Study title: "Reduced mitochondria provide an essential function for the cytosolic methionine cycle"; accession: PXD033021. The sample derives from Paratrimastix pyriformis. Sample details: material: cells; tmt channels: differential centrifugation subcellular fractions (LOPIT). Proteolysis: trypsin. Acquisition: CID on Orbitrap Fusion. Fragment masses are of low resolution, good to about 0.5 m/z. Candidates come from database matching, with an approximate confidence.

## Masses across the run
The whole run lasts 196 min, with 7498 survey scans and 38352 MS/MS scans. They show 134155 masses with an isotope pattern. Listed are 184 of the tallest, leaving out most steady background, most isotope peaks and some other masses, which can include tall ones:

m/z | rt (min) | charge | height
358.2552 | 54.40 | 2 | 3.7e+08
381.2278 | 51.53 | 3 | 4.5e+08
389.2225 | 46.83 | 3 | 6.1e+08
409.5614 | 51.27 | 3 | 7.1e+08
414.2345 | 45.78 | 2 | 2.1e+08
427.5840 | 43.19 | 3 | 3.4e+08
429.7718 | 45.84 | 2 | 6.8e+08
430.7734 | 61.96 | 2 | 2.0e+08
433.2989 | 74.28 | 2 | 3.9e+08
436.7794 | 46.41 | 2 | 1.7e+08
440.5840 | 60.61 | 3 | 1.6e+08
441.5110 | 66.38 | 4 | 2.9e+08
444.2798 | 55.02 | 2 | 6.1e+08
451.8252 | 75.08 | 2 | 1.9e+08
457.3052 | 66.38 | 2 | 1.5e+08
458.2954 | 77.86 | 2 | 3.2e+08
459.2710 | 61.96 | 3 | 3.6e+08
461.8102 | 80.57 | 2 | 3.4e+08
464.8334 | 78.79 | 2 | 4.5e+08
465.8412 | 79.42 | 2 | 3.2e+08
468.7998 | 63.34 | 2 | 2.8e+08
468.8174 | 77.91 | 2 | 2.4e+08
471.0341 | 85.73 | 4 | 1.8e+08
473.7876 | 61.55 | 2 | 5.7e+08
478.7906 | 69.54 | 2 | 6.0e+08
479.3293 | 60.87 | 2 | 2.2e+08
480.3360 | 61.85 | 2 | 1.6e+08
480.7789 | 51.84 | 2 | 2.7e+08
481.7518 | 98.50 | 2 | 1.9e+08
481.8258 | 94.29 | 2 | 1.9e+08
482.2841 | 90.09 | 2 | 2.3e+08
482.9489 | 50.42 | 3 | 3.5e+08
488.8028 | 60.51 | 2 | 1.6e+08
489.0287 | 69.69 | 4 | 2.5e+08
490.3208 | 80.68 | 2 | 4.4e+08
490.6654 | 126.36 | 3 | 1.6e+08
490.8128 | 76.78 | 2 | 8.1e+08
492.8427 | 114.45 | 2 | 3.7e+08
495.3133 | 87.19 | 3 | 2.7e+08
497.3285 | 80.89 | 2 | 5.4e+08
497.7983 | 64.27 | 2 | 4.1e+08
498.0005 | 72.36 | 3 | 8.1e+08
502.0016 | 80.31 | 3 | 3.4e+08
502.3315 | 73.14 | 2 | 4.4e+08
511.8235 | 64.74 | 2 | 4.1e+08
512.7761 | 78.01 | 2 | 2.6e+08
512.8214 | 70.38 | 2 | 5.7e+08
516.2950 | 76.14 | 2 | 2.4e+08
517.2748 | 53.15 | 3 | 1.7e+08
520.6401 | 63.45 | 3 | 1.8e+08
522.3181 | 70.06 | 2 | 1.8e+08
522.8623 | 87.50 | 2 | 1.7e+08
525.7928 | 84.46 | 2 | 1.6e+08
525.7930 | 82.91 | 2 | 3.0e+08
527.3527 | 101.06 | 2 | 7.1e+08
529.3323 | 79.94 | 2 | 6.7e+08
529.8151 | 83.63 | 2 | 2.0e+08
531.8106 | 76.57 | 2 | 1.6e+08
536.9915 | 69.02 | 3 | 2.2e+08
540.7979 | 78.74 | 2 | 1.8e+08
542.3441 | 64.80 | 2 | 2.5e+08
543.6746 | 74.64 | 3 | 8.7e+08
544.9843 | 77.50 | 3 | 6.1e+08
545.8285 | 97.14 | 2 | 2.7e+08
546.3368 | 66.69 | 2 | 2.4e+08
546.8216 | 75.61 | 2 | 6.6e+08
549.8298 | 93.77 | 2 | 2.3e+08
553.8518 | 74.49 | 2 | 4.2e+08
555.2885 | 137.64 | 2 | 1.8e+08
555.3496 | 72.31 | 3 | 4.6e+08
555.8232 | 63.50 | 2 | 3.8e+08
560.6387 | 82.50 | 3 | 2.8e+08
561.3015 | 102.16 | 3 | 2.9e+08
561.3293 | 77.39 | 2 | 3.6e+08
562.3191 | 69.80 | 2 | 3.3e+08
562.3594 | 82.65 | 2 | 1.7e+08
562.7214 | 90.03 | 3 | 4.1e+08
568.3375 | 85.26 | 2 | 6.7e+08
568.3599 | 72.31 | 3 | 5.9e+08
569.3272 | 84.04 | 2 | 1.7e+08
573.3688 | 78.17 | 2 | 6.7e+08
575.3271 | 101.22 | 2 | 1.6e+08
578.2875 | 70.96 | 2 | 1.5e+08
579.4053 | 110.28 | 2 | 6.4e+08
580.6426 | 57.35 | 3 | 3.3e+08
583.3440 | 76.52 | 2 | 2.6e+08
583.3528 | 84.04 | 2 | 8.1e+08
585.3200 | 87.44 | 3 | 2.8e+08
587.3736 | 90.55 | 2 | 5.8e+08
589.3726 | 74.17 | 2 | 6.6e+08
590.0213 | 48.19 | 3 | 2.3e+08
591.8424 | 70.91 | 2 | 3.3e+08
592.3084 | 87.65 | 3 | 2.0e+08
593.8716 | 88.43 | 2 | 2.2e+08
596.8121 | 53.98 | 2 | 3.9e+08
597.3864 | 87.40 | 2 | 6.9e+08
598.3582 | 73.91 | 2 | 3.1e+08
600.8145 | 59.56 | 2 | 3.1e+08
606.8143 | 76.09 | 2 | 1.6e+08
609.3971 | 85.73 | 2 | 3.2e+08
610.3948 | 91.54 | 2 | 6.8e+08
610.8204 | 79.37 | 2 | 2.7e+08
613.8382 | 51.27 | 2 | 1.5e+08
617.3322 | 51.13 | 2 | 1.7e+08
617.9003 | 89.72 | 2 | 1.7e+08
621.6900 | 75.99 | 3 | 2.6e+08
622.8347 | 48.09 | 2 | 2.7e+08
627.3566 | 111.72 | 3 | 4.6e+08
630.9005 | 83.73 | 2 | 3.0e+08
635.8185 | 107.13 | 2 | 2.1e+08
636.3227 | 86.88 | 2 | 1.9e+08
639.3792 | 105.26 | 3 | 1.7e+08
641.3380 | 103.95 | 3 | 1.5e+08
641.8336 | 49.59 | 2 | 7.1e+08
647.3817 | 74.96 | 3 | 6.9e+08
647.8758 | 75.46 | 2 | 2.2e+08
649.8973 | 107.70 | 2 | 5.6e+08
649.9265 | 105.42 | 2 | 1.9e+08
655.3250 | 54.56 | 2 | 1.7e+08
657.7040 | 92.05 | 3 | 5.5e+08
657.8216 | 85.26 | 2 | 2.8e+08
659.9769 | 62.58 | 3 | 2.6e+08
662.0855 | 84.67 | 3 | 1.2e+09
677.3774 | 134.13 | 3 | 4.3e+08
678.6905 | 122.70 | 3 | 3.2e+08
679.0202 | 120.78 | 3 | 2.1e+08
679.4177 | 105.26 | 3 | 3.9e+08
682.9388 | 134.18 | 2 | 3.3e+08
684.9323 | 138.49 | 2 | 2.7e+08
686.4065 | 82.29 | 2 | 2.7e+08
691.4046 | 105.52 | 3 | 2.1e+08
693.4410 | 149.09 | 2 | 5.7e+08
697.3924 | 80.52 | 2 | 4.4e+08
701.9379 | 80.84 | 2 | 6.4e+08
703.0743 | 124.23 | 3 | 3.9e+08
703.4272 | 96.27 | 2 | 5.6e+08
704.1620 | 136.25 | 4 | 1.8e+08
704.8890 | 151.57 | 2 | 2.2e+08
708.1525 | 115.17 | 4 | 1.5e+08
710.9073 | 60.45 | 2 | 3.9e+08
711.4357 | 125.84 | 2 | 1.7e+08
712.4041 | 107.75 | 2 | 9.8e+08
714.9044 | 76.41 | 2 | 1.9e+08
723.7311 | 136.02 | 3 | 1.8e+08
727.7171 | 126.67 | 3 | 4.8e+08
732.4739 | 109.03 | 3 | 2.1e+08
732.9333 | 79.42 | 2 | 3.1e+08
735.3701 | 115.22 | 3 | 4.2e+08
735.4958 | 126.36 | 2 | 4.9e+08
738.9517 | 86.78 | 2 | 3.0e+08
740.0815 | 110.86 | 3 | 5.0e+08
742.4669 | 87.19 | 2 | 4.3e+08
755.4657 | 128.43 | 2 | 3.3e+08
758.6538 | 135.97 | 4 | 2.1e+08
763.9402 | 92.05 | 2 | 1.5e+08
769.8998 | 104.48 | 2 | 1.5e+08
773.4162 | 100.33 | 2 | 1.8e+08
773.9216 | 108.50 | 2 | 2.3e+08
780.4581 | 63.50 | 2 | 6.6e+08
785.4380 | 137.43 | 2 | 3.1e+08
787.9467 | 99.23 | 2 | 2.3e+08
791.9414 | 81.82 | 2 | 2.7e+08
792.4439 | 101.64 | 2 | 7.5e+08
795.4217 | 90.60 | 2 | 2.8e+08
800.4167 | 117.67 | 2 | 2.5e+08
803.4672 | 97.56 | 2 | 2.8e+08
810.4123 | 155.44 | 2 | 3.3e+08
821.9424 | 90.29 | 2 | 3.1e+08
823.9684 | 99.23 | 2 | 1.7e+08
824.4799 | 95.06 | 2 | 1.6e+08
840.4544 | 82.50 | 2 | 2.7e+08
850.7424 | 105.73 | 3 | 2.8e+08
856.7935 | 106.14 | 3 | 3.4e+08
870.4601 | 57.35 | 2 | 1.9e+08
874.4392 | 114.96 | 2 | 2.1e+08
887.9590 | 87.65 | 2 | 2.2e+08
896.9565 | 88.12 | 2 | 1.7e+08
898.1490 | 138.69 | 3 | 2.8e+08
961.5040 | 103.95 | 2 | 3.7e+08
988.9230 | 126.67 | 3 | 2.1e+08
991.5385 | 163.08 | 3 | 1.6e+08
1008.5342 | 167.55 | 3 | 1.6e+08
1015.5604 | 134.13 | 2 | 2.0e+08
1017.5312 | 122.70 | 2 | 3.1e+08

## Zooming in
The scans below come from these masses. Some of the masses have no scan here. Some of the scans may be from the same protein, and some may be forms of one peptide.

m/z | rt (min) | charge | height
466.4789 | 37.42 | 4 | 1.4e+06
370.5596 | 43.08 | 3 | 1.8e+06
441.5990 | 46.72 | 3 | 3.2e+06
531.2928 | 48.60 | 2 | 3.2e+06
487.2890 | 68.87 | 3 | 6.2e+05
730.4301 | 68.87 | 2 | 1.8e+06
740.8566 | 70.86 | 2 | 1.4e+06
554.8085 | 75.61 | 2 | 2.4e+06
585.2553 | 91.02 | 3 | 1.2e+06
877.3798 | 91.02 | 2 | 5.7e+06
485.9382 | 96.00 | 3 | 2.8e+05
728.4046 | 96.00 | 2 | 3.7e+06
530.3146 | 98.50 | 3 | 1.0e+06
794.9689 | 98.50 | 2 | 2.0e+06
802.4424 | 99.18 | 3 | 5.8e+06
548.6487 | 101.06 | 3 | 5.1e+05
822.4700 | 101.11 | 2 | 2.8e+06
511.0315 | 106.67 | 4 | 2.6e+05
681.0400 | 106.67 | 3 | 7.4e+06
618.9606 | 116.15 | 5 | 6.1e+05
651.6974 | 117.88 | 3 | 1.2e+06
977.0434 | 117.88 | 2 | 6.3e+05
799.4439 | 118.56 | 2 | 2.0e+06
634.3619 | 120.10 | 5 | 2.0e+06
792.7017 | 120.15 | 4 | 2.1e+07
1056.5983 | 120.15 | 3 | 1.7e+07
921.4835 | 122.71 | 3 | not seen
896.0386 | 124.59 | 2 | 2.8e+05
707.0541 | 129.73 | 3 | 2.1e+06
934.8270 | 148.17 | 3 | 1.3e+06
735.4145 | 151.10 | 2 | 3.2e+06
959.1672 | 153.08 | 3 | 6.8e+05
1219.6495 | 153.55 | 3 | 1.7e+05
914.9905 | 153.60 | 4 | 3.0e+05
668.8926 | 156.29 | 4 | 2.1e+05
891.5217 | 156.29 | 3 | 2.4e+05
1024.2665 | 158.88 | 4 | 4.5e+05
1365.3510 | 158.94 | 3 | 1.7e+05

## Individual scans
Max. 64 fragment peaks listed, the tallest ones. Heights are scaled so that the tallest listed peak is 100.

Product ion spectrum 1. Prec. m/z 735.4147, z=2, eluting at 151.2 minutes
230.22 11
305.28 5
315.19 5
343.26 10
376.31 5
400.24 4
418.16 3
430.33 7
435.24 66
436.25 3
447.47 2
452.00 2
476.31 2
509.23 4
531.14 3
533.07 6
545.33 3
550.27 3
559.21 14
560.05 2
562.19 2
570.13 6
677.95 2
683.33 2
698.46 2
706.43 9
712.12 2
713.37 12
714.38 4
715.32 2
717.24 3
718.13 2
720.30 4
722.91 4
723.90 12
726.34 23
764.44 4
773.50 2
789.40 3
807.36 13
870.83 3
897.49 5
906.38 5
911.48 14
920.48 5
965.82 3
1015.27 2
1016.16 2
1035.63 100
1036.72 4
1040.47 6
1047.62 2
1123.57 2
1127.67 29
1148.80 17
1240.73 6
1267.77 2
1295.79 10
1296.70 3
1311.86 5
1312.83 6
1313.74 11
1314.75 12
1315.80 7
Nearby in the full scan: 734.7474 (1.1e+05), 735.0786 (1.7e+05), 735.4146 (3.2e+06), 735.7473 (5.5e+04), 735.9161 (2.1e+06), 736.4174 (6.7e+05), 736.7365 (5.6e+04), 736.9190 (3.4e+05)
Candidates, best first: {"[TMT6plex]-LSEFTLDLFR": "confident, 99%"}
Source protein: Eukaryotic translation initiation factor 5 (PAPYR_3947, A0ABQ8UN48)
Ions assigned: {"y3": 435.24, "y4": 550.27, "y6": 764.44, "y7": 911.48, "y8": 1040.47, "y9": 1127.67, "b1": 343.26, "b2": 430.33, "b3": 559.21, "b4": 706.43, "b5": 807.36, "b6": 920.48, "b7": 1035.63, "b8": 1148.80, "b9": 1295.79, "y2-17": 305.28, "b5-18": 789.40, "a1": 315.19, "a9": 1267.77, "prec-18(2+)": 726.34, "y3 13C": 436.25, "b3 13C": 560.05, "b7 13C": 1036.72, "b9 13C": 1296.70}

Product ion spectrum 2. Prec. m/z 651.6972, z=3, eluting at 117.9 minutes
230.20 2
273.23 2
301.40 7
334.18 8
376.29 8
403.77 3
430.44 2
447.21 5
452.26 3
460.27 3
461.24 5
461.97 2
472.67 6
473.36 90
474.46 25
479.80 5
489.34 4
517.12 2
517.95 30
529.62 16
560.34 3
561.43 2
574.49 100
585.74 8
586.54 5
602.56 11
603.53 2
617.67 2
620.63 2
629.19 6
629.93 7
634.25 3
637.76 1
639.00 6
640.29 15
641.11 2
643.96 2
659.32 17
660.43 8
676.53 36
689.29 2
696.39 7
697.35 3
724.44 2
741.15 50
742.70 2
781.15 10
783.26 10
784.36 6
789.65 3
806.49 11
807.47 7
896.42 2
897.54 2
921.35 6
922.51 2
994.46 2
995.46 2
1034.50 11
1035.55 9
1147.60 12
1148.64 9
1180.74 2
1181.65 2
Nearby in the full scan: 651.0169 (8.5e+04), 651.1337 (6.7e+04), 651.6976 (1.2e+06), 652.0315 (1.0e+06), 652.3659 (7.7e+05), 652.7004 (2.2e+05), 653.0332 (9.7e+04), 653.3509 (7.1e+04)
Candidates, best first: {"[TMT6plex]-APGSDTYIIFGEPK[TMT6plex]": "confident, 99%"}
Source protein: Nascent polypeptide-associated complex subunit alpha (PAPYR_5623, A0ABQ8UHE0)
Ions assigned: {"y1": 376.29, "y2": 473.36, "y3": 602.56, "y4": 659.32, "y5": 806.49, "y5(2+)": 403.77, "y6(2+)": 460.27, "y7(2+)": 517.12, "b7": 921.35, "b7(2+)": 461.24, "b8": 1034.50, "b8(2+)": 517.95, "b9": 1147.60, "b9(2+)": 574.49, "b11(2+)": 676.53, "b12(2+)": 741.15, "b7-18(2+)": 452.26, "b10-18(2+)": 639.00, "y2 13C": 474.46, "y3 13C": 603.53, "y4 13C": 660.43, "y5 13C": 807.47, "b7 13C": 922.51, "b8 13C": 1035.55, "b9 13C": 1148.64}

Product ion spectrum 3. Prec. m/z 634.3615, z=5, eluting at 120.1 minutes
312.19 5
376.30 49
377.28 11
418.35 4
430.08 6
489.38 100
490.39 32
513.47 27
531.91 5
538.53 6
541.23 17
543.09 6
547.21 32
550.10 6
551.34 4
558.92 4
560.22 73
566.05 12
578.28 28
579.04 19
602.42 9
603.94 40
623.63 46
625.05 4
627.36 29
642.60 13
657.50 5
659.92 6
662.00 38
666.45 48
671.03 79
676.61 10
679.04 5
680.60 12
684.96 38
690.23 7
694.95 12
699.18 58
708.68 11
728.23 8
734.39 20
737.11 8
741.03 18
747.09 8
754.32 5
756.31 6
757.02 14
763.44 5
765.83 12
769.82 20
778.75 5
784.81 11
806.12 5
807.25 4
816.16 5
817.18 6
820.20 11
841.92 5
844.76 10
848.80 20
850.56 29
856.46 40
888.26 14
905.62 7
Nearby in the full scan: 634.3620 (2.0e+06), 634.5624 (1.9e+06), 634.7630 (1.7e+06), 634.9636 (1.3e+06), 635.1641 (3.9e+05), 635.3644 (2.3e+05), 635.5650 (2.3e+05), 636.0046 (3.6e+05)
Candidates, best first: {"[TMT6plex]-K[TMT6plex]EAAPEAPVDATGLNEADINTLIK[TMT6plex]": "confident, 99%"}
Source protein: Nascent polypeptide-associated complex subunit alpha (PAPYR_5623, A0ABQ8UHE0)
Ions assigned: {"y1": 376.30, "y2": 489.38, "y3": 602.42, "y9(2+)": 623.63, "y10(2+)": 680.60, "y11(2+)": 737.11, "y12(2+)": 765.83, "y13(2+)": 816.16, "b7(2+)": 578.28, "b9(2+)": 676.61, "b12(2+)": 820.20, "b13(2+)": 848.80, "y1 13C": 377.28, "y2 13C": 490.39}

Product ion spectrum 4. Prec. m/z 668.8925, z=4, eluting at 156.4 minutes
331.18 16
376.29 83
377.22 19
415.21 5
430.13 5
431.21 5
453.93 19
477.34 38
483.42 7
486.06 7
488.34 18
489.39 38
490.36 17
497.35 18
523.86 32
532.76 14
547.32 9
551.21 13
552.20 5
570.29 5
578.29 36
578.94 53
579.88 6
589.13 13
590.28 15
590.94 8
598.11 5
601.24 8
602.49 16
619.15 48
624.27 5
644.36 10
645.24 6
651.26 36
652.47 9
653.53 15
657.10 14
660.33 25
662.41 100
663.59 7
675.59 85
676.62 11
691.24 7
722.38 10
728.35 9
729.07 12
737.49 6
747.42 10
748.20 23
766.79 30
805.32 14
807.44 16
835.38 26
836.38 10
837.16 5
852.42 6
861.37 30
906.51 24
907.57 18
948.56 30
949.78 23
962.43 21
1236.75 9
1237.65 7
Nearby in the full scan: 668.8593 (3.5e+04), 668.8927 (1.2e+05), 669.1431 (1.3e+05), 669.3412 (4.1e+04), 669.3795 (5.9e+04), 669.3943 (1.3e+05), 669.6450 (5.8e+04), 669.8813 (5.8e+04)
Candidates, best first: {"[TMT6plex]-AMLVYVSADGIPAPQTGGLLLK[TMT6plex]": "confident, 99%"}
Source protein: Eukaryotic translation initiation factor 5 (PAPYR_3947, A0ABQ8UN48)
Ions assigned: {"y1": 376.29, "y2": 489.39, "y3": 602.49, "y9(2+)": 578.29, "y11(2+)": 662.41, "y13(2+)": 747.42, "y14(2+)": 805.32, "b4": 644.36, "b5": 807.44, "b6": 906.51, "b10": 1236.75, "b11(2+)": 675.59, "y1 13C": 377.22, "b10 13C": 1237.65}

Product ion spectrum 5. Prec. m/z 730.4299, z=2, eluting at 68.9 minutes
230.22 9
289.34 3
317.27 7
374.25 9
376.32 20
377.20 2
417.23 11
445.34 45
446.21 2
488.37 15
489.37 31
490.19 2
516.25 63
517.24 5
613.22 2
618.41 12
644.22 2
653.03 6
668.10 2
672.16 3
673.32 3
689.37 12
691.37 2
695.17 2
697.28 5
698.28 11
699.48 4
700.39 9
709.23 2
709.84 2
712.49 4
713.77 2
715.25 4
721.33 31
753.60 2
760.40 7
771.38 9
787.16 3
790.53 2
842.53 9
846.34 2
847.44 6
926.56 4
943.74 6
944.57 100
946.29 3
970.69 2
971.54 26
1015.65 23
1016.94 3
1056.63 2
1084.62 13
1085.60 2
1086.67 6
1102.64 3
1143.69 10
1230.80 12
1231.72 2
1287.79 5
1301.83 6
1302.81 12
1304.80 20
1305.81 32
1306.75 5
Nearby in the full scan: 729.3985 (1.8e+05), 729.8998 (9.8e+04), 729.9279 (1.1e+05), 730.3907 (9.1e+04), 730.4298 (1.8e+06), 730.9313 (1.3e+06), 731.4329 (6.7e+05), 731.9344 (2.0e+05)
Candidates, best first: {"[TMT6plex]-SGAAPSAAELK[TMT6plex]": "confident, 99%"}
Source protein: Nascent polypeptide-associated complex subunit alpha (PAPYR_5623, A0ABQ8UHE0)
Ions assigned: {"y1": 376.32, "y2": 489.37, "y3": 618.41, "y4": 689.37, "y5": 760.40, "y6": 847.44, "y7": 944.57, "y8": 1015.65, "y9": 1086.67, "y10": 1143.69, "b1": 317.27, "b2": 374.25, "b3": 445.34, "b4": 516.25, "b6": 700.39, "b7": 771.38, "b8": 842.53, "b9": 971.54, "b10": 1084.62, "y7-18": 926.56, "a1": 289.34, "a3": 417.23, "a4": 488.37, "prec-18(2+)": 721.33, "y1 13C": 377.20, "b3 13C": 446.21, "y2 13C": 490.19, "b4 13C": 517.24, "b10 13C": 1085.60}

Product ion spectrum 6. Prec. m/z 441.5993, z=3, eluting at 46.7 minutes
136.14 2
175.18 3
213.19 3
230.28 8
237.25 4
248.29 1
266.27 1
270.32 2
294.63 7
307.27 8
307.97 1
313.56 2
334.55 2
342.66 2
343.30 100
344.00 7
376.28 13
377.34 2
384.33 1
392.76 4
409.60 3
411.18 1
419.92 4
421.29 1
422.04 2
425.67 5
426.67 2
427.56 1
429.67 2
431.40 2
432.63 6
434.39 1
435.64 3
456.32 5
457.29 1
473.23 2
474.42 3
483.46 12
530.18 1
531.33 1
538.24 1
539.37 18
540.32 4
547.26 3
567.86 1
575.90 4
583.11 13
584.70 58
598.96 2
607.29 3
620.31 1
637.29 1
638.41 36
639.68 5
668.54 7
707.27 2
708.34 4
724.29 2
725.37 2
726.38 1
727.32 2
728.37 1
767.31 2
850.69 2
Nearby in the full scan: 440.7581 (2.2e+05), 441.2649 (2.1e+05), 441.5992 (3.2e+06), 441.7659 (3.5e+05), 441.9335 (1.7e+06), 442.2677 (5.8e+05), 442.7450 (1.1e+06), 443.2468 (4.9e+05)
Candidates, best first: {"[TMT6plex]-SRPDVYK[TMT6plex]": "confident, 98%"}
Source protein: Nascent polypeptide-associated complex subunit alpha (PAPYR_5623, A0ABQ8UHE0)
Ions assigned: {"y1": 376.28, "y2": 539.37, "y3": 638.41, "y5(2+)": 425.67, "b2": 473.23, "b4(2+)": 343.30, "b5(2+)": 392.76, "b6(2+)": 474.42, "b2-17": 456.32, "y1 13C": 377.34, "b2-17 13C": 457.29, "y2 13C": 540.32}

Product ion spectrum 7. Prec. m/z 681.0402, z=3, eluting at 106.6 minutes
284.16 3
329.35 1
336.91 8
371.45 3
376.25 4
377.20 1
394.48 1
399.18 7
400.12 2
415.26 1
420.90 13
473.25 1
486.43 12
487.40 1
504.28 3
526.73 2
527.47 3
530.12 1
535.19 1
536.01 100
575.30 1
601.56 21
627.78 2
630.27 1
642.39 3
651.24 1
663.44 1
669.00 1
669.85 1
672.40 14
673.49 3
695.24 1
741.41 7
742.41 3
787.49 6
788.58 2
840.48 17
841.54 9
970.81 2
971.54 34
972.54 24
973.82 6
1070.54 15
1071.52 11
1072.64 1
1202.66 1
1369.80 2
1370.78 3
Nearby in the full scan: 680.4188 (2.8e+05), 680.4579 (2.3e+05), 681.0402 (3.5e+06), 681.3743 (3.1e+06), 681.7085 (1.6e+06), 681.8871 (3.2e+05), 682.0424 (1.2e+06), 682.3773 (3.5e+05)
Candidates, best first: {"[TMT6plex]-VPTDVVMPGEDPAQK[TMT6plex]": "confident, 99%"}
Source protein: Drug/Metabolite Transporter (PAPYR_8935, A0ABQ8UD29)
Ions assigned: {"y1": 376.25, "y2": 504.28, "y4": 672.40, "y4(2+)": 336.91, "y5": 787.49, "y8": 1070.54, "y8(2+)": 536.01, "y9(2+)": 601.56, "b4": 642.39, "b5": 741.41, "b5(2+)": 371.45, "b6": 840.48, "b6(2+)": 420.90, "b7": 971.54, "b7(2+)": 486.43, "y1 13C": 377.20, "y4 13C": 673.49, "b5 13C": 742.41, "y5 13C": 788.58, "b6 13C": 841.54, "b7 13C": 972.54, "y8 13C": 1071.52}

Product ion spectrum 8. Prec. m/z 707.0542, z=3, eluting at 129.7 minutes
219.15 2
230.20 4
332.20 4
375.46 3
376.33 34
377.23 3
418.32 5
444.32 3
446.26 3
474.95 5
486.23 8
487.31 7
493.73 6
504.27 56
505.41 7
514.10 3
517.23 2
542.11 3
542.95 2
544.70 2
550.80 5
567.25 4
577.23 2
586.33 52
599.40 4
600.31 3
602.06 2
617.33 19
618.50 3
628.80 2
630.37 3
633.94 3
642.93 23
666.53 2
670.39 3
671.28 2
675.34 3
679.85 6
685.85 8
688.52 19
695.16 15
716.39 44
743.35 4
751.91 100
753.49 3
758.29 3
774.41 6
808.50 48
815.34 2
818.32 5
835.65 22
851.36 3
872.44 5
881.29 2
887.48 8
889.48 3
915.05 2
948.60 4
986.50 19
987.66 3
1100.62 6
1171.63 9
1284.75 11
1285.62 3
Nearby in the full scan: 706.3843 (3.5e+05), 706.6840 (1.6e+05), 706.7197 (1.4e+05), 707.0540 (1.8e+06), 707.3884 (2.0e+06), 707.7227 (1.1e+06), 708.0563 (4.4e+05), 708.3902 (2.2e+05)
Candidates, best first: {"[TMT6plex]-ENEGDLVNAIM[Oxidation]ALQK[TMT6plex]": "confident, 99%"}
Source protein: Nascent polypeptide-associated complex subunit alpha (PAPYR_5623, A0ABQ8UHE0)
Ions assigned: {"y1": 376.33, "y2": 504.27, "y4": 688.52, "y5": 835.65, "y5(2+)": 418.32, "y6": 948.60, "b5": 774.41, "b6": 887.48, "b7": 986.50, "b8": 1100.62, "b8(2+)": 550.80, "b9": 1171.63, "b9(2+)": 586.33, "b10": 1284.75, "b10(2+)": 642.93, "b11(2+)": 716.39, "b12(2+)": 751.91, "b13(2+)": 808.50, "y3 or y9(2+)": 617.33, "y1 13C": 377.23, "y2 13C": 505.41, "b7 13C": 987.66, "b10 13C": 1285.62}

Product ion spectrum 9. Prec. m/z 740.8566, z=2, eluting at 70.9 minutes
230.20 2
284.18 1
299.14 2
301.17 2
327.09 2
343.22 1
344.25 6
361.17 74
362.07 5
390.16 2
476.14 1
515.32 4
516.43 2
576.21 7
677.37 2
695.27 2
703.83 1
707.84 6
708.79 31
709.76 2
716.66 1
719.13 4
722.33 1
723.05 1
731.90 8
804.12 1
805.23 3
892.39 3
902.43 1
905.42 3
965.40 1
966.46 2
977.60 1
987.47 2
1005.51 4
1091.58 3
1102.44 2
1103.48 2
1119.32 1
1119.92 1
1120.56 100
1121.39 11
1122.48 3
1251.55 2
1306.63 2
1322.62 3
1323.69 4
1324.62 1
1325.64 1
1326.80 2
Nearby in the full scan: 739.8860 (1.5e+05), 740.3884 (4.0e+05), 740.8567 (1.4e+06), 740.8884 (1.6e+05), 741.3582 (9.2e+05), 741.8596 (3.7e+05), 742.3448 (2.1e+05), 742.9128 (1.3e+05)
Candidates, best first: {"[TMT6plex]-C[Carbamidomethyl]GETQSIDWR": "confident, 99%"}
Source protein: Oxidoreductase (PAPYR_3348, A0ABQ8URJ6)
Ions assigned: {"y2": 361.17, "y7": 905.42, "y9": 1091.58, "b3": 576.21, "b4": 677.37, "b5": 805.23, "b6": 892.39, "b7": 1005.51, "b8": 1120.56, "b9": 1306.63, "y2-17": 344.25, "prec-18(2+)": 731.90, "y2 13C": 362.07, "b8 13C": 1121.39}

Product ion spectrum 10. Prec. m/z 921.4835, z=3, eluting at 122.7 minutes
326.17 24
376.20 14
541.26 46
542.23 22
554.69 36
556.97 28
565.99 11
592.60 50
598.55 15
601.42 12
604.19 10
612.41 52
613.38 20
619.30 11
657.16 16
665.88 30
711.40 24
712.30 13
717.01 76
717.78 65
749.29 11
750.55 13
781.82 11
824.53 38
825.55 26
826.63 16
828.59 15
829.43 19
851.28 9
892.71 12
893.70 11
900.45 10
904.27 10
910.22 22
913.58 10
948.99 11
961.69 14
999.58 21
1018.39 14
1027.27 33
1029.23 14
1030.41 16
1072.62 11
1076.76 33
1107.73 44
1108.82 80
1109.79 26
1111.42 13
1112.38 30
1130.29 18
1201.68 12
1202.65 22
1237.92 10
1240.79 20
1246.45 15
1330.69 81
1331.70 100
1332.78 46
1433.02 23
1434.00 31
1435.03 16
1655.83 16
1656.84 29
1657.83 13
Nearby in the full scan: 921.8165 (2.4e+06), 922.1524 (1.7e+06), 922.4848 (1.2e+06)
Candidates, best first: {"[TMT6plex]-EPEEDAETAEPVEPSVIVAPVAVR": "confident, 99%"}
Source protein: Eukaryotic translation initiation factor 5 (PAPYR_3947, A0ABQ8UN48)
Ions assigned: {"y5": 541.26, "y6": 612.41, "y7": 711.40, "y8": 824.53, "y11": 1107.73, "y11(2+)": 554.69, "y12(2+)": 619.30, "y14": 1433.02, "y14(2+)": 717.01, "y15(2+)": 781.82, "y23(2+)": 1202.65, "b5": 829.43, "b6": 900.45, "b8(2+)": 565.99, "b9": 1201.68, "b9(2+)": 601.42, "b10": 1330.69, "b10(2+)": 665.88, "b13": 1655.83, "b13(2+)": 828.59, "y5 13C": 542.23, "y6 13C": 613.38, "y7 13C": 712.30, "y8 13C": 825.55}

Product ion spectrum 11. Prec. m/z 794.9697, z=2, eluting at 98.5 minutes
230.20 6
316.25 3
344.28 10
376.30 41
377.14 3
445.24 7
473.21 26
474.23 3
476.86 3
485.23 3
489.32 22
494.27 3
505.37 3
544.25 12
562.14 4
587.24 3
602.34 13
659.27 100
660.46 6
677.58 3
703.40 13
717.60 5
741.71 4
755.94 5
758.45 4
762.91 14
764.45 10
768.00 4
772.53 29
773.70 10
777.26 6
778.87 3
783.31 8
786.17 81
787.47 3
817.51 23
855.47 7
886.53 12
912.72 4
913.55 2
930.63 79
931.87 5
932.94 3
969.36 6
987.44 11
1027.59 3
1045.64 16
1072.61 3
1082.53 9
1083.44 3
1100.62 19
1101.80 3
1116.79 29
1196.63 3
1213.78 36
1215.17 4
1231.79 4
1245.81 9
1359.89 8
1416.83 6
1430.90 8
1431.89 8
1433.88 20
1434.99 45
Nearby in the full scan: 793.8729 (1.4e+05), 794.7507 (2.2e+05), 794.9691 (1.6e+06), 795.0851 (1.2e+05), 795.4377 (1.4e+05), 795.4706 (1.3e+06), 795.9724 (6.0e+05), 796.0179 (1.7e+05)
Compared with scan 3, this peptide measures about 1578.85 Da lighter. Shared peaks include that scan's y1, y2 and y3.
Candidates, best first: {"[TMT6plex]-NEADINTLIK[TMT6plex]": "confident, 99%"}
Source protein: Nascent polypeptide-associated complex subunit alpha (PAPYR_5623, A0ABQ8UHE0)
Ions assigned: {"y1": 376.30, "y2": 489.32, "y3": 602.34, "y4": 703.40, "y5": 817.51, "y6": 930.63, "y7": 1045.64, "y8": 1116.79, "y9": 1245.81, "b1": 344.28, "b2": 473.21, "b3": 544.25, "b4": 659.27, "b5": 772.53, "b6": 886.53, "b7": 987.44, "b8": 1100.62, "b9": 1213.78, "y6-18": 912.72, "y7-18": 1027.59, "b7-18": 969.36, "b8-18": 1082.53, "b9-17": 1196.63, "a1": 316.25, "a2": 445.24, "a8": 1072.61, "prec-18(2+)": 786.17, "y1 13C": 377.14, "b2 13C": 474.23, "b4 13C": 660.46, "b5 13C": 773.70, "b8 13C": 1101.80}

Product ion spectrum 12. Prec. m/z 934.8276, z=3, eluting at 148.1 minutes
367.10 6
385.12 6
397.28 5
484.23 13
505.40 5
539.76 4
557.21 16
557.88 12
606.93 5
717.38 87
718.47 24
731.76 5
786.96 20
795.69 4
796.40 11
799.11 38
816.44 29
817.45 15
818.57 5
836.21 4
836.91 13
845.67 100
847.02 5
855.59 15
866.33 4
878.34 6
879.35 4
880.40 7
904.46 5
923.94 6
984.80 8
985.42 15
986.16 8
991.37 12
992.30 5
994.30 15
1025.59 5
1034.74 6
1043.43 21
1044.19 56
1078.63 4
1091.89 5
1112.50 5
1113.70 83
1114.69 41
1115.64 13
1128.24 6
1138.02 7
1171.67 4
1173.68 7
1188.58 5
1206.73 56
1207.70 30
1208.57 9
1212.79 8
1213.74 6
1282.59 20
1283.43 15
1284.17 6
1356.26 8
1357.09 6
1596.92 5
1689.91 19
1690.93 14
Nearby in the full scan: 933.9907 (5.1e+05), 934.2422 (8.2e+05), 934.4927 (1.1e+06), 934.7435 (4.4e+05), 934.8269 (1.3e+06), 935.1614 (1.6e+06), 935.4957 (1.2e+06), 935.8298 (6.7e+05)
Candidates, best first: {"[TMT6plex]-MPDFSALSQPGTEVPSLVPDEK[TMT6plex]": "probable, 90%"}
Source protein: Nascent polypeptide-associated complex subunit alpha (PAPYR_5623, A0ABQ8UHE0)
Ions assigned: {"y2": 505.40, "y4": 717.38, "y5": 816.44, "y8": 1113.70, "y9": 1212.79, "y9(2+)": 606.93, "y13": 1596.92, "y13(2+)": 799.11, "b6": 878.34, "b7": 991.37, "b8": 1078.63, "b9": 1206.73, "b12(2+)": 731.76, "b14": 1689.91, "b14(2+)": 845.67, "b17(2+)": 994.30, "b18(2+)": 1043.43, "b9-18": 1188.58, "b13-18(2+)": 786.96, "b18-18(2+)": 1034.74, "b14-18(2+) or b14-17(2+)": 836.91, "y4 13C": 718.47, "y5 13C": 817.45, "b7 13C": 992.30, "y8 13C": 1114.69, "b9 13C": 1207.70, "y9 13C": 1213.74, "b14 13C": 1690.93}

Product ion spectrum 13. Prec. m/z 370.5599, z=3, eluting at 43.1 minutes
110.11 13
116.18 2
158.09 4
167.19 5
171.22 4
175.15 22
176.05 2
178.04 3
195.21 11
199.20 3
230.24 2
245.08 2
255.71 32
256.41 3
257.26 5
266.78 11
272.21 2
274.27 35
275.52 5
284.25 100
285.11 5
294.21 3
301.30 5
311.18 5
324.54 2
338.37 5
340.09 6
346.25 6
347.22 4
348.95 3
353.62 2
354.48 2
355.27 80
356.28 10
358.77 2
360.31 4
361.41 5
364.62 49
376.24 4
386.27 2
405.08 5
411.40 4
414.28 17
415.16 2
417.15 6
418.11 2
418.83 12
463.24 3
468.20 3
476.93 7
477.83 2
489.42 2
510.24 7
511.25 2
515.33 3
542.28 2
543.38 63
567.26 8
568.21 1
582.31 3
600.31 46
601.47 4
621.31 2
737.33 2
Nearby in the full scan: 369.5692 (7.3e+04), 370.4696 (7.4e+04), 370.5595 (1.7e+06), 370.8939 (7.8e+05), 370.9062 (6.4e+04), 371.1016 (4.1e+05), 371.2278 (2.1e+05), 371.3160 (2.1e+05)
Candidates, best first: {"[TMT6plex]-ALEGHVVR": "confident, 99%"}
Source protein: CDK5 regulatory subunit-associated protein (PAPYR_4026, A0ABQ8UL81)
Ions assigned: {"y1": 175.15, "y2": 274.27, "y4": 510.24, "y4(2+)": 255.71, "y5": 567.26, "y5(2+)": 284.25, "b2": 414.28, "b3": 543.38, "b4": 600.31, "b5": 737.33, "b6(2+)": 418.83, "y3-18": 355.27, "a3": 515.33, "prec-18(3+)": 364.62, "imm(H)": 110.11, "y3-18 13C": 356.28, "b2 13C": 415.16, "y4 13C": 511.25, "y5 13C": 568.21, "b4 13C": 601.47}

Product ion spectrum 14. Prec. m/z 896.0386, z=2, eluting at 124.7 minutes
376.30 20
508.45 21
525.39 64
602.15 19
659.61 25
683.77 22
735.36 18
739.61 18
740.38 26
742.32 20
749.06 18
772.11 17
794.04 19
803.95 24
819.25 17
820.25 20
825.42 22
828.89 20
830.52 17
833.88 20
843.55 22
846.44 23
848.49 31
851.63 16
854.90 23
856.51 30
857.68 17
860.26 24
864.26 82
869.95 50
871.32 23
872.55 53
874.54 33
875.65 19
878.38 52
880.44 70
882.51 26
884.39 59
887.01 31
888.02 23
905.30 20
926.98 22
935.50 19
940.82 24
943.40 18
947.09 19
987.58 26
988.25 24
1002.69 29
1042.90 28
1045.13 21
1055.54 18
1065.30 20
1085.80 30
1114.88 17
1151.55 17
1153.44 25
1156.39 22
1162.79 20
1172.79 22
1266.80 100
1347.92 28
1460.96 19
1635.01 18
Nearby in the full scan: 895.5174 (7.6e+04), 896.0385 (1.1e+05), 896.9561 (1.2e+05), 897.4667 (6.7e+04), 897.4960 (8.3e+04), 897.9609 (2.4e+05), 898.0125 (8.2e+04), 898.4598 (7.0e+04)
Candidates, best first: {"[TMT6plex]-TLGGALSNPLLPGPVR": "probable, 85%"}
Source protein: Transcription initiation factor TFIID subunit 2 (PAPYR_5401, A0ABQ8UNH6)
Ions assigned: {"y5": 525.39, "y8": 848.49, "y11": 1162.79, "y14": 1347.92, "y15": 1460.96, "b6": 742.32, "b8": 943.40, "b11": 1266.80, "prec-18(2+)": 887.01}

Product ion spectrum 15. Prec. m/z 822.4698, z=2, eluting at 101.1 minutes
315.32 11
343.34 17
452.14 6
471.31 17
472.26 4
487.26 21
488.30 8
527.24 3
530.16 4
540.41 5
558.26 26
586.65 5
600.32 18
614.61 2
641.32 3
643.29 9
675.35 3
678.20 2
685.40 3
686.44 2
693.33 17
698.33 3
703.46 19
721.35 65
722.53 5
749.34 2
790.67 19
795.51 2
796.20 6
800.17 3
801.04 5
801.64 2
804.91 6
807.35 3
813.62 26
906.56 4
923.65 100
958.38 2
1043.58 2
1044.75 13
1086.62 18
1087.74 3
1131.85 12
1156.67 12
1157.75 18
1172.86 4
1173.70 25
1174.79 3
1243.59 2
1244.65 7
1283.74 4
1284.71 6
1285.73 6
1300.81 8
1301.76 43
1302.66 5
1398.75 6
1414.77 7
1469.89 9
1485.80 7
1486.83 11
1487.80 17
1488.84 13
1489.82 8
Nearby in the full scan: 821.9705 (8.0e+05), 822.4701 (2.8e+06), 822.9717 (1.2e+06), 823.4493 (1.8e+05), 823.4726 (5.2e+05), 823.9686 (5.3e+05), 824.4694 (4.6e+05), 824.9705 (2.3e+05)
Candidates, best first: {"[TMT6plex]-LQSYPPEQLIAR": "confident, 99%"}
Source protein: CDK5 regulatory subunit-associated protein (PAPYR_4026, A0ABQ8UL81)
Ions assigned: {"y5": 600.32, "y8": 923.65, "y9": 1086.62, "y10": 1173.70, "y11": 1301.76, "b1": 343.34, "b2": 471.31, "b3": 558.26, "b4": 721.35, "b7": 1044.75, "b8": 1172.86, "b10": 1398.75, "b11": 1469.89, "y8-17": 906.56, "y10-17": 1156.67, "y11-18": 1283.74, "y11-17": 1284.71, "b3-18": 540.41, "b4-18": 703.46, "b5-17": 801.64, "a1": 315.32, "a4": 693.33, "a5": 790.67, "prec-18(2+)": 813.62, "b4 13C": 722.53, "y9 13C": 1087.74, "y10 13C": 1174.79, "y11 13C": 1302.66}

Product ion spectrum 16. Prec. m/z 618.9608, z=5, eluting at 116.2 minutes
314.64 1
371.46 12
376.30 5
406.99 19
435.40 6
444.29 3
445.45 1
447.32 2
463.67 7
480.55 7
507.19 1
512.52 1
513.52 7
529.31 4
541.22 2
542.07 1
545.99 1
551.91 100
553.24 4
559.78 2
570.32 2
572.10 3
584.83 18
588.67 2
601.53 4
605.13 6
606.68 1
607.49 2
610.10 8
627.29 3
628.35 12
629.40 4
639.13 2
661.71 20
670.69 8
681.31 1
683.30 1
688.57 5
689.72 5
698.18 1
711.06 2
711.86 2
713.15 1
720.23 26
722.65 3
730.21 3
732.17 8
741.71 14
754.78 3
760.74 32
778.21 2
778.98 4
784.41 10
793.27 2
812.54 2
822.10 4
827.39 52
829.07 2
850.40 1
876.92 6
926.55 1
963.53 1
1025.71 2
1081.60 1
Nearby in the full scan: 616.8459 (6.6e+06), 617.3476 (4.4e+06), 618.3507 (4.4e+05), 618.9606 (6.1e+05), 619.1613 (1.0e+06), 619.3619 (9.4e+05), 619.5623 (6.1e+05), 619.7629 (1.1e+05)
Candidates, best first: {"[TMT6plex]-EAVVIAGGVNSIVPPPNEPAHQLPVK[TMT6plex]": "confident, 99%"}
Source protein: Eukaryotic translation initiation factor 5 (PAPYR_3947, A0ABQ8UN48)
Ions assigned: {"y1": 376.30, "y13(2+)": 827.39, "y13(3+)": 551.91, "y14(3+)": 584.83, "y20(3+)": 760.74, "b3": 529.31, "b4": 628.35, "b5(2+)": 371.46, "b6": 812.54, "b6(2+)": 406.99, "b12(2+)": 670.69, "b13(2+)": 720.23, "y19(3+) or b5": 741.71, "y21(3+) or a6": 784.41, "b4 13C": 629.40}

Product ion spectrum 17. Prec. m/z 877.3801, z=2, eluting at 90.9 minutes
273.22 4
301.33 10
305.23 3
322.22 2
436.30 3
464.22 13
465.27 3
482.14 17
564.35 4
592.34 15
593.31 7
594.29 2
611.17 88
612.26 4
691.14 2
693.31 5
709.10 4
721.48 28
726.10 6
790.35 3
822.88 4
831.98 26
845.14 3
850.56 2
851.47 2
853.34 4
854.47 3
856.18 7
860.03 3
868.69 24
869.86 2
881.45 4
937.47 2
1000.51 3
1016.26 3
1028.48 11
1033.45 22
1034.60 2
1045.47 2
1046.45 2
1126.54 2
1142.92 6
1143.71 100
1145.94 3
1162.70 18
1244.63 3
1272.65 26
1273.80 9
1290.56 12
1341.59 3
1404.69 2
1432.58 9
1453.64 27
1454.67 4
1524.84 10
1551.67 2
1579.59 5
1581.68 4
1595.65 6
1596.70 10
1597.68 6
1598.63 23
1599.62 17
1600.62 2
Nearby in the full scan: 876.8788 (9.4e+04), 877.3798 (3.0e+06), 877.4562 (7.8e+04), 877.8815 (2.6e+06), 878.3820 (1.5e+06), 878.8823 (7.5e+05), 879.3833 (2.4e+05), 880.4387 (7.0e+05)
Candidates, best first: {"[TMT6plex]-AYQEC[Carbamidomethyl]FDEC[Carbamidomethyl]FR": "confident, 99%"}
Source protein: Long chain acyl-CoA synthetase 7 (PAPYR_4193, A0ABQ8UP42)
Ions assigned: {"y2": 322.22, "y3": 482.14, "y4": 611.17, "y7": 1033.45, "y8": 1162.70, "y9": 1290.56, "y10": 1453.64, "b1": 301.33, "b3": 592.34, "b4": 721.48, "b5": 881.45, "b6": 1028.48, "b7": 1143.71, "b8": 1272.65, "b9": 1432.58, "b10": 1579.59, "y2-17": 305.23, "b7-17": 1126.54, "a1": 273.22, "a2": 436.30, "a3": 564.35, "a4": 693.31, "a6": 1000.51, "a8": 1244.63, "a9": 1404.69, "a10": 1551.67, "b2 or y3-18": 464.22, "prec-18(2+)": 868.69, "y4 13C": 612.26, "y7 13C": 1034.60, "b8 13C": 1273.80, "y10 13C": 1454.67}

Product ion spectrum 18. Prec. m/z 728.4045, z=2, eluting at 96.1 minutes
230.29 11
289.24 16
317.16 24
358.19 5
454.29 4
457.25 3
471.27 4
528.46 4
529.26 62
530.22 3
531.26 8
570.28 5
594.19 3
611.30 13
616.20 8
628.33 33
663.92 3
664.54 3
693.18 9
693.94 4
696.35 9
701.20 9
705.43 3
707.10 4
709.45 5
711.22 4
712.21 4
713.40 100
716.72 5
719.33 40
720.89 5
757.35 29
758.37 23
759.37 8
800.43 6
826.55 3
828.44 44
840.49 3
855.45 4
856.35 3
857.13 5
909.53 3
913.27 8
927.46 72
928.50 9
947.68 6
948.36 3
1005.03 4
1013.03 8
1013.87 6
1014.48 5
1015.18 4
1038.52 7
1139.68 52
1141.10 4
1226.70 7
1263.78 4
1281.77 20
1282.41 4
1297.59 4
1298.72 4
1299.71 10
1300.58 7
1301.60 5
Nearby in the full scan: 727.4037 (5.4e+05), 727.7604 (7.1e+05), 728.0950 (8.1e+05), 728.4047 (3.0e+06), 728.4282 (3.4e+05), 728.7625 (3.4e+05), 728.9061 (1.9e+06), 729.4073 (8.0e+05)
Candidates, best first: {"[TMT6plex]-SPDSLVPLGADR": "confident, 99%"}
Source protein: Eukaryotic translation initiation factor 5 (PAPYR_3947, A0ABQ8UN48)
Ions assigned: {"y5": 531.26, "y6": 628.33, "y8": 840.49, "y9": 927.46, "y11": 1139.68, "y11(2+)": 570.28, "b1": 317.16, "b3": 529.26, "b4": 616.20, "b6": 828.44, "b8": 1038.52, "b11": 1281.77, "y6-17": 611.30, "y7-18": 709.45, "y9-18": 909.53, "b11-18": 1263.78, "a1": 289.24, "a6": 800.43, "prec-18(2+)": 719.33, "b3 13C": 530.22, "y9 13C": 928.50}

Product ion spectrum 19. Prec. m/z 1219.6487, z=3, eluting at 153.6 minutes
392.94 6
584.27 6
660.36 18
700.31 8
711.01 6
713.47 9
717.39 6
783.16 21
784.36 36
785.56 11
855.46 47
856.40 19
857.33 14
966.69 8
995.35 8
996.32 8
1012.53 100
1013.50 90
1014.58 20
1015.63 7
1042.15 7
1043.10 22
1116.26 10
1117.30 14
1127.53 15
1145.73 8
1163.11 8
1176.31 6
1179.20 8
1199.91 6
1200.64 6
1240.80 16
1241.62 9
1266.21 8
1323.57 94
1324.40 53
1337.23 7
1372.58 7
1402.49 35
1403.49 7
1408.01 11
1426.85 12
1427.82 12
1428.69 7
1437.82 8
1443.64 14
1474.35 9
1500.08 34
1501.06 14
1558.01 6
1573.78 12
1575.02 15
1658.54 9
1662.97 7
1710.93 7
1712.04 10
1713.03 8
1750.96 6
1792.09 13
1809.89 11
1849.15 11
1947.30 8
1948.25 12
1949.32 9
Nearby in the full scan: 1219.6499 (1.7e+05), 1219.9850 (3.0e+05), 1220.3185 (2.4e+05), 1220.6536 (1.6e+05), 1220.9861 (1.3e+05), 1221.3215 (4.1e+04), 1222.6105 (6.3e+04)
Candidates, best first: {"[TMT6plex]-IIQEAAPQC[Carbamidomethyl]PNLLAVVHFGELDPAAIPETGTR": "probable, 90%"}
Source protein: Long chain acyl-CoA synthetase 7 (PAPYR_4193, A0ABQ8UP42)
Ions assigned: {"y6": 660.36, "y10": 1012.53, "y11": 1127.53, "y14": 1426.85, "y15": 1573.78, "y16": 1710.93, "y17": 1809.89, "b3": 584.27, "b4": 713.47, "b5": 784.36, "b5(2+)": 392.94, "b6": 855.46, "b12(2+)": 783.16, "b18(2+)": 1116.26, "b22(2+)": 1323.57, "b29(2+)": 1662.97, "b9 or y12": 1240.80, "b6 13C": 856.40, "y14 13C": 1427.82}

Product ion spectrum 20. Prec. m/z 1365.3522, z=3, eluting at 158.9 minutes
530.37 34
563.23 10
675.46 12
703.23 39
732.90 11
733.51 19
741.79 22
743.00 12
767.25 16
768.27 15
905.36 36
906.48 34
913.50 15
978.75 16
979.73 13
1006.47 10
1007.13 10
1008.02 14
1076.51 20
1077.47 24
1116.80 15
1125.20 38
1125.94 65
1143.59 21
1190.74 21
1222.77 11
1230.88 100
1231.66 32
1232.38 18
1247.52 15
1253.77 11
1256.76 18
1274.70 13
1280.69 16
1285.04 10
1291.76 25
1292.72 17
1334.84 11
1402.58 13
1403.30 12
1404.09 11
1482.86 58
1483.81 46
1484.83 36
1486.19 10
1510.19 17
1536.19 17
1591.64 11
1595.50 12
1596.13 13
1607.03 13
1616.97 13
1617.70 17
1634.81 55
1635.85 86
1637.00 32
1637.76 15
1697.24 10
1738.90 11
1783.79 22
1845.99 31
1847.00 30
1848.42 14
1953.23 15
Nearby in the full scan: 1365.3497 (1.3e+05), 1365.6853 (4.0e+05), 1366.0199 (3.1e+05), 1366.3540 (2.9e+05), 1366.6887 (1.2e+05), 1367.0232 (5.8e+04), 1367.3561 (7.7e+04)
Candidates, best first: {"[TMT6plex]-QDETPIYNTPFVPNPPIASWDPEIHTPYDLIER": "probable, 90%"}
Source protein: Long chain acyl-CoA synthetase 7 (PAPYR_4193, A0ABQ8UP42)
Ions assigned: {"y4": 530.37, "y7": 905.36, "y8": 1006.47, "y9": 1143.59, "y10": 1256.76, "y12": 1482.86, "y14": 1783.79, "y19(2+)": 1125.20, "y21(2+)": 1230.88, "y24(2+)": 1402.58, "y26(2+)": 1510.19, "y26(3+)": 1007.13, "y27(2+)": 1591.64, "b4": 703.23, "b6": 913.50, "b8": 1190.74, "b9": 1291.76, "b12": 1634.81, "b14": 1845.99, "b17(2+)": 1077.47, "b26(2+)": 1595.50, "b9-17": 1274.70, "b12-18": 1616.97, "a4": 675.46, "b7 or y18(2+)": 1076.51, "b9 13C": 1292.72, "y12 13C": 1483.81, "b14 13C": 1847.00}

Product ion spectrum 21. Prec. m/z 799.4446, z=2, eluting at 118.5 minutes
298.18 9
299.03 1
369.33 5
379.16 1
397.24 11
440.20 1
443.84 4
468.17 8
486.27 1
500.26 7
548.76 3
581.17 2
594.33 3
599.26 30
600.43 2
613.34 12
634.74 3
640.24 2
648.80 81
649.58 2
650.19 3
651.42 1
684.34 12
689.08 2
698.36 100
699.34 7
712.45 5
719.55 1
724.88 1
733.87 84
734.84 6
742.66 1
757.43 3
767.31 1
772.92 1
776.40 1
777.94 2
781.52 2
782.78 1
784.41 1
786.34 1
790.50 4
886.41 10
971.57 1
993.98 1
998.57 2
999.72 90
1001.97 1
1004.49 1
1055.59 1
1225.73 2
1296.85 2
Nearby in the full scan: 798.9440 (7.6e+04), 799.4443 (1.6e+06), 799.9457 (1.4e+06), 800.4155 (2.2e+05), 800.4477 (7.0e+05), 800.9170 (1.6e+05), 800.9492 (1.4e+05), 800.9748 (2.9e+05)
Candidates, best first: {"[TMT6plex]-LNHYEIPEAVAL": "confident, 99%"}
Source protein: Long chain acyl-CoA synthetase 7 (PAPYR_4193, A0ABQ8UP42)
Ions assigned: {"y6": 599.26, "y7": 712.45, "b3": 594.33, "b4": 757.43, "b5": 886.41, "b6": 999.72, "b6(2+)": 500.26, "b8(2+)": 613.34, "b9": 1296.85, "b9(2+)": 648.80, "b10(2+)": 698.36, "b11(2+)": 733.87, "y6-18": 581.17, "prec-18(2+)": 790.50, "y6 13C": 600.43}

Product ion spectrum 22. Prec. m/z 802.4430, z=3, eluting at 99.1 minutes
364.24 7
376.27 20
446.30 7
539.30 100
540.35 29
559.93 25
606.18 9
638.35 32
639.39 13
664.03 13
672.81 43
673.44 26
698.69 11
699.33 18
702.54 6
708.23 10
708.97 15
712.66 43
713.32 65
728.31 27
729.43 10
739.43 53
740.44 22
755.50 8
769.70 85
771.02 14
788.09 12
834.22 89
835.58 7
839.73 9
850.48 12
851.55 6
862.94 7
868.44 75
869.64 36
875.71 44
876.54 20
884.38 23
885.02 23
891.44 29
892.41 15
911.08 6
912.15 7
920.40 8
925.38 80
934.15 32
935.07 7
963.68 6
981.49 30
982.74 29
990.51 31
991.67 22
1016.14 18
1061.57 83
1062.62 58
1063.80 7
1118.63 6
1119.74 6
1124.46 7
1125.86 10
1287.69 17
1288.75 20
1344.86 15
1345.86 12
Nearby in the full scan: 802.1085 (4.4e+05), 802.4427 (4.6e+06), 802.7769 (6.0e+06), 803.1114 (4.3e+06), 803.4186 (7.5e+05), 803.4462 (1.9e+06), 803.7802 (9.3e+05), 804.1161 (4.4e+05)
Candidates, best first: {"[TMT6plex]-LAQGEYVAPEHLETVYK[TMT6plex]": "confident, 99%"}
Source protein: Long chain acyl-CoA synthetase 7 (PAPYR_4193, A0ABQ8UP42)
Ions assigned: {"y1": 376.27, "y2": 539.30, "y3": 638.35, "y4": 739.43, "y5": 868.44, "y6": 981.49, "y7": 1118.63, "y9(2+)": 672.81, "y10(2+)": 708.23, "y12(2+)": 839.73, "b5": 728.31, "b6": 891.44, "b6(2+)": 446.30, "b7": 990.51, "b8": 1061.57, "b10": 1287.69, "b11(2+)": 713.32, "b12(2+)": 769.70, "b13(2+)": 834.22, "b14(2+)": 884.38, "b15(2+)": 934.15, "y5-18": 850.48, "y6-18": 963.68, "y10-18(2+)": 699.33, "y7(2+) or y12(3+)": 559.93, "y2 13C": 540.35, "y3 13C": 639.39, "b5 13C": 729.43, "y4 13C": 740.44, "y5-18 13C": 851.55, "y5 13C": 869.64, "b6 13C": 892.41, "b7 13C": 991.67, "b8 13C": 1062.62}

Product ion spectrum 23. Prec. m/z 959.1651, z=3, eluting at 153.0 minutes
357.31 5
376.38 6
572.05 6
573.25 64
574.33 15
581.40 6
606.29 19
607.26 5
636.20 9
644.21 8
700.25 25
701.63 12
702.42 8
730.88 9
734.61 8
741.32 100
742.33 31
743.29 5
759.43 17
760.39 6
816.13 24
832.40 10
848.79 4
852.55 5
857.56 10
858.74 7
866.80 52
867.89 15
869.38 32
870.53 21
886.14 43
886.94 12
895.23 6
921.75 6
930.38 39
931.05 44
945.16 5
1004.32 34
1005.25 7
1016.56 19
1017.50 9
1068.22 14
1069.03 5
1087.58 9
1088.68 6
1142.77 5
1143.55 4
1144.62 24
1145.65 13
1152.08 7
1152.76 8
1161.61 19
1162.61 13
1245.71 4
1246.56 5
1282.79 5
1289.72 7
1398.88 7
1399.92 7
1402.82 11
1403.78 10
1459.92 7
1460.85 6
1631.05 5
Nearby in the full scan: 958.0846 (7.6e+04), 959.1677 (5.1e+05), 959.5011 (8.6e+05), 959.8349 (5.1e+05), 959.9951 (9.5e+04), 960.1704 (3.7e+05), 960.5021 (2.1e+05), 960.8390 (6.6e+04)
Candidates, best first: {"[TMT6plex]-TFGAPEETVQLDLTGAFQPAPGPFR": "confident, 99%"}
Source protein: Long chain acyl-CoA synthetase 7 (PAPYR_4193, A0ABQ8UP42)
Ions assigned: {"y5": 573.25, "y6": 644.21, "y7": 741.32, "y8": 869.38, "y9": 1016.56, "y10": 1087.58, "y11": 1144.62, "y12": 1245.71, "b4": 606.29, "b6": 832.40, "b9": 1161.61, "b10": 1289.72, "b11": 1402.82, "b12(2+)": 759.43, "b13(2+)": 816.13, "b14(2+)": 866.80, "b15(2+)": 895.23, "b16(2+)": 930.38, "b17(2+)": 1004.32, "b18(2+)": 1068.22, "b20(2+)": 1152.08, "b14-18(2+)": 857.56, "b15-18(2+)": 886.14, "y5 13C": 574.33, "b4 13C": 607.26, "y7 13C": 742.33, "y8 13C": 870.53, "y9 13C": 1017.50, "y10 13C": 1088.68, "y11 13C": 1145.65, "b9 13C": 1162.61, "b11 13C": 1403.78}

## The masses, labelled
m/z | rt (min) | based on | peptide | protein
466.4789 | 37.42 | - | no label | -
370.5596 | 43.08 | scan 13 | [TMT6plex]-ALEGHVVR | CDK5 regulatory subunit-associated protein (A0ABQ8UL81)
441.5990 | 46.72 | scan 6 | [TMT6plex]-SRPDVYK[TMT6plex] | Nascent polypeptide-associated complex subunit alpha (A0ABQ8UHE0)
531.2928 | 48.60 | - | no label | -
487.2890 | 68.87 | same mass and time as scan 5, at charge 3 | [TMT6plex]-SGAAPSAAELK[TMT6plex] | Nascent polypeptide-associated complex subunit alpha (A0ABQ8UHE0)
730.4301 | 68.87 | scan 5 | [TMT6plex]-SGAAPSAAELK[TMT6plex] | Nascent polypeptide-associated complex subunit alpha (A0ABQ8UHE0)
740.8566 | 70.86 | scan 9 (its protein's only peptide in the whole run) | [TMT6plex]-C[Carbamidomethyl]GETQSIDWR | Oxidoreductase (A0ABQ8URJ6) (rests on one peptide)
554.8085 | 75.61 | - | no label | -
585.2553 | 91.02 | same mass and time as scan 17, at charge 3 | [TMT6plex]-AYQEC[Carbamidomethyl]FDEC[Carbamidomethyl]FR | Long chain acyl-CoA synthetase 7 (A0ABQ8UP42)
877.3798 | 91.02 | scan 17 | [TMT6plex]-AYQEC[Carbamidomethyl]FDEC[Carbamidomethyl]FR | Long chain acyl-CoA synthetase 7 (A0ABQ8UP42)
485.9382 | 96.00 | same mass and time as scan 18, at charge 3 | [TMT6plex]-SPDSLVPLGADR | Eukaryotic translation initiation factor 5 (A0ABQ8UN48)
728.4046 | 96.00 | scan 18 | [TMT6plex]-SPDSLVPLGADR | Eukaryotic translation initiation factor 5 (A0ABQ8UN48)
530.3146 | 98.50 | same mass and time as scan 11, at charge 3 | [TMT6plex]-NEADINTLIK[TMT6plex] | Nascent polypeptide-associated complex subunit alpha (A0ABQ8UHE0)
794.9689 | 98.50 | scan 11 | [TMT6plex]-NEADINTLIK[TMT6plex] | Nascent polypeptide-associated complex subunit alpha (A0ABQ8UHE0)
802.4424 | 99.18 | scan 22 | [TMT6plex]-LAQGEYVAPEHLETVYK[TMT6plex] | Long chain acyl-CoA synthetase 7 (A0ABQ8UP42)
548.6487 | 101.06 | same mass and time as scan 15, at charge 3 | [TMT6plex]-LQSYPPEQLIAR | CDK5 regulatory subunit-associated protein (A0ABQ8UL81)
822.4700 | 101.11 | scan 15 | [TMT6plex]-LQSYPPEQLIAR | CDK5 regulatory subunit-associated protein (A0ABQ8UL81)
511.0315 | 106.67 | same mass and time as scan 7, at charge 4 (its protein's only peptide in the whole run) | [TMT6plex]-VPTDVVMPGEDPAQK[TMT6plex] | Drug/Metabolite Transporter (A0ABQ8UD29) (rests on one peptide)
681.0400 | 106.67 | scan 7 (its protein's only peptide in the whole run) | [TMT6plex]-VPTDVVMPGEDPAQK[TMT6plex] | Drug/Metabolite Transporter (A0ABQ8UD29) (rests on one peptide)
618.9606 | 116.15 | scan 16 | [TMT6plex]-EAVVIAGGVNSIVPPPNEPAHQLPVK[TMT6plex] | Eukaryotic translation initiation factor 5 (A0ABQ8UN48)
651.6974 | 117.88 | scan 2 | [TMT6plex]-APGSDTYIIFGEPK[TMT6plex] | Nascent polypeptide-associated complex subunit alpha (A0ABQ8UHE0)
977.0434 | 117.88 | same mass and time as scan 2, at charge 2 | [TMT6plex]-APGSDTYIIFGEPK[TMT6plex] | Nascent polypeptide-associated complex subunit alpha (A0ABQ8UHE0)
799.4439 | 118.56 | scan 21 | [TMT6plex]-LNHYEIPEAVAL | Long chain acyl-CoA synthetase 7 (A0ABQ8UP42)
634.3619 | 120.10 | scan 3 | [TMT6plex]-K[TMT6plex]EAAPEAPVDATGLNEADINTLIK[TMT6plex] | Nascent polypeptide-associated complex subunit alpha (A0ABQ8UHE0)
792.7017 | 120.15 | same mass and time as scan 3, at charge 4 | [TMT6plex]-K[TMT6plex]EAAPEAPVDATGLNEADINTLIK[TMT6plex] | Nascent polypeptide-associated complex subunit alpha (A0ABQ8UHE0)
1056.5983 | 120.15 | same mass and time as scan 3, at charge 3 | [TMT6plex]-K[TMT6plex]EAAPEAPVDATGLNEADINTLIK[TMT6plex] | Nascent polypeptide-associated complex subunit alpha (A0ABQ8UHE0)
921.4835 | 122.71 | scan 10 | [TMT6plex]-EPEEDAETAEPVEPSVIVAPVAVR | Eukaryotic translation initiation factor 5 (A0ABQ8UN48)
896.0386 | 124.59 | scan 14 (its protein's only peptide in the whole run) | [TMT6plex]-TLGGALSNPLLPGPVR | Transcription initiation factor TFIID subunit 2 (A0ABQ8UNH6) (rests on one peptide)
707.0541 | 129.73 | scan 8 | [TMT6plex]-ENEGDLVNAIM[Oxidation]ALQK[TMT6plex] | Nascent polypeptide-associated complex subunit alpha (A0ABQ8UHE0)
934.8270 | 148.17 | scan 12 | [TMT6plex]-MPDFSALSQPGTEVPSLVPDEK[TMT6plex] | Nascent polypeptide-associated complex subunit alpha (A0ABQ8UHE0)
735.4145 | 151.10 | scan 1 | [TMT6plex]-LSEFTLDLFR | Eukaryotic translation initiation factor 5 (A0ABQ8UN48)
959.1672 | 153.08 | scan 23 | [TMT6plex]-TFGAPEETVQLDLTGAFQPAPGPFR | Long chain acyl-CoA synthetase 7 (A0ABQ8UP42)
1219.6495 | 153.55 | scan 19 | [TMT6plex]-IIQEAAPQC[Carbamidomethyl]PNLLAVVHFGELDPAAIPETGTR | Long chain acyl-CoA synthetase 7 (A0ABQ8UP42)
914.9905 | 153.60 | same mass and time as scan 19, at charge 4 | [TMT6plex]-IIQEAAPQC[Carbamidomethyl]PNLLAVVHFGELDPAAIPETGTR | Long chain acyl-CoA synthetase 7 (A0ABQ8UP42)
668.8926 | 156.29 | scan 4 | [TMT6plex]-AMLVYVSADGIPAPQTGGLLLK[TMT6plex] | Eukaryotic translation initiation factor 5 (A0ABQ8UN48)
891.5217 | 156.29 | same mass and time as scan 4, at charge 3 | [TMT6plex]-AMLVYVSADGIPAPQTGGLLLK[TMT6plex] | Eukaryotic translation initiation factor 5 (A0ABQ8UN48)
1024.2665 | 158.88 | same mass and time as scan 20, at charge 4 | [TMT6plex]-QDETPIYNTPFVPNPPIASWDPEIHTPYDLIER | Long chain acyl-CoA synthetase 7 (A0ABQ8UP42)
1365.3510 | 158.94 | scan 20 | [TMT6plex]-QDETPIYNTPFVPNPPIASWDPEIHTPYDLIER | Long chain acyl-CoA synthetase 7 (A0ABQ8UP42)

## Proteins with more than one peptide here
- Scans 1, 4, 10, 16 and 18: 5 peptides of Eukaryotic translation initiation factor 5 (PAPYR_3947, A0ABQ8UN48). These scans cover residues 330-365, 481-502, 554-577 and 1393-1404 of its 1515 residues.
- Scans 2, 3, 5, 6, 8, 11 and 12: 7 peptides of Nascent polypeptide-associated complex subunit alpha (PAPYR_5623, A0ABQ8UHE0). These scans cover residues 43-53, 94-114, 132-153, 161-184 and 199-213 of its 213 residues.
- Scans 13 and 15: 2 peptides of CDK5 regulatory subunit-associated protein (PAPYR_4026, A0ABQ8UL81). These scans cover residues 172-179 and 293-304 of its 737 residues.
- Scans 17, 19, 20, 21, 22 and 23: 6 peptides of Long chain acyl-CoA synthetase 7 (PAPYR_4193, A0ABQ8UP42). These scans cover residues 57-67, 250-282, 394-425, 450-474, 824-840 and 912-923 of its 972 residues.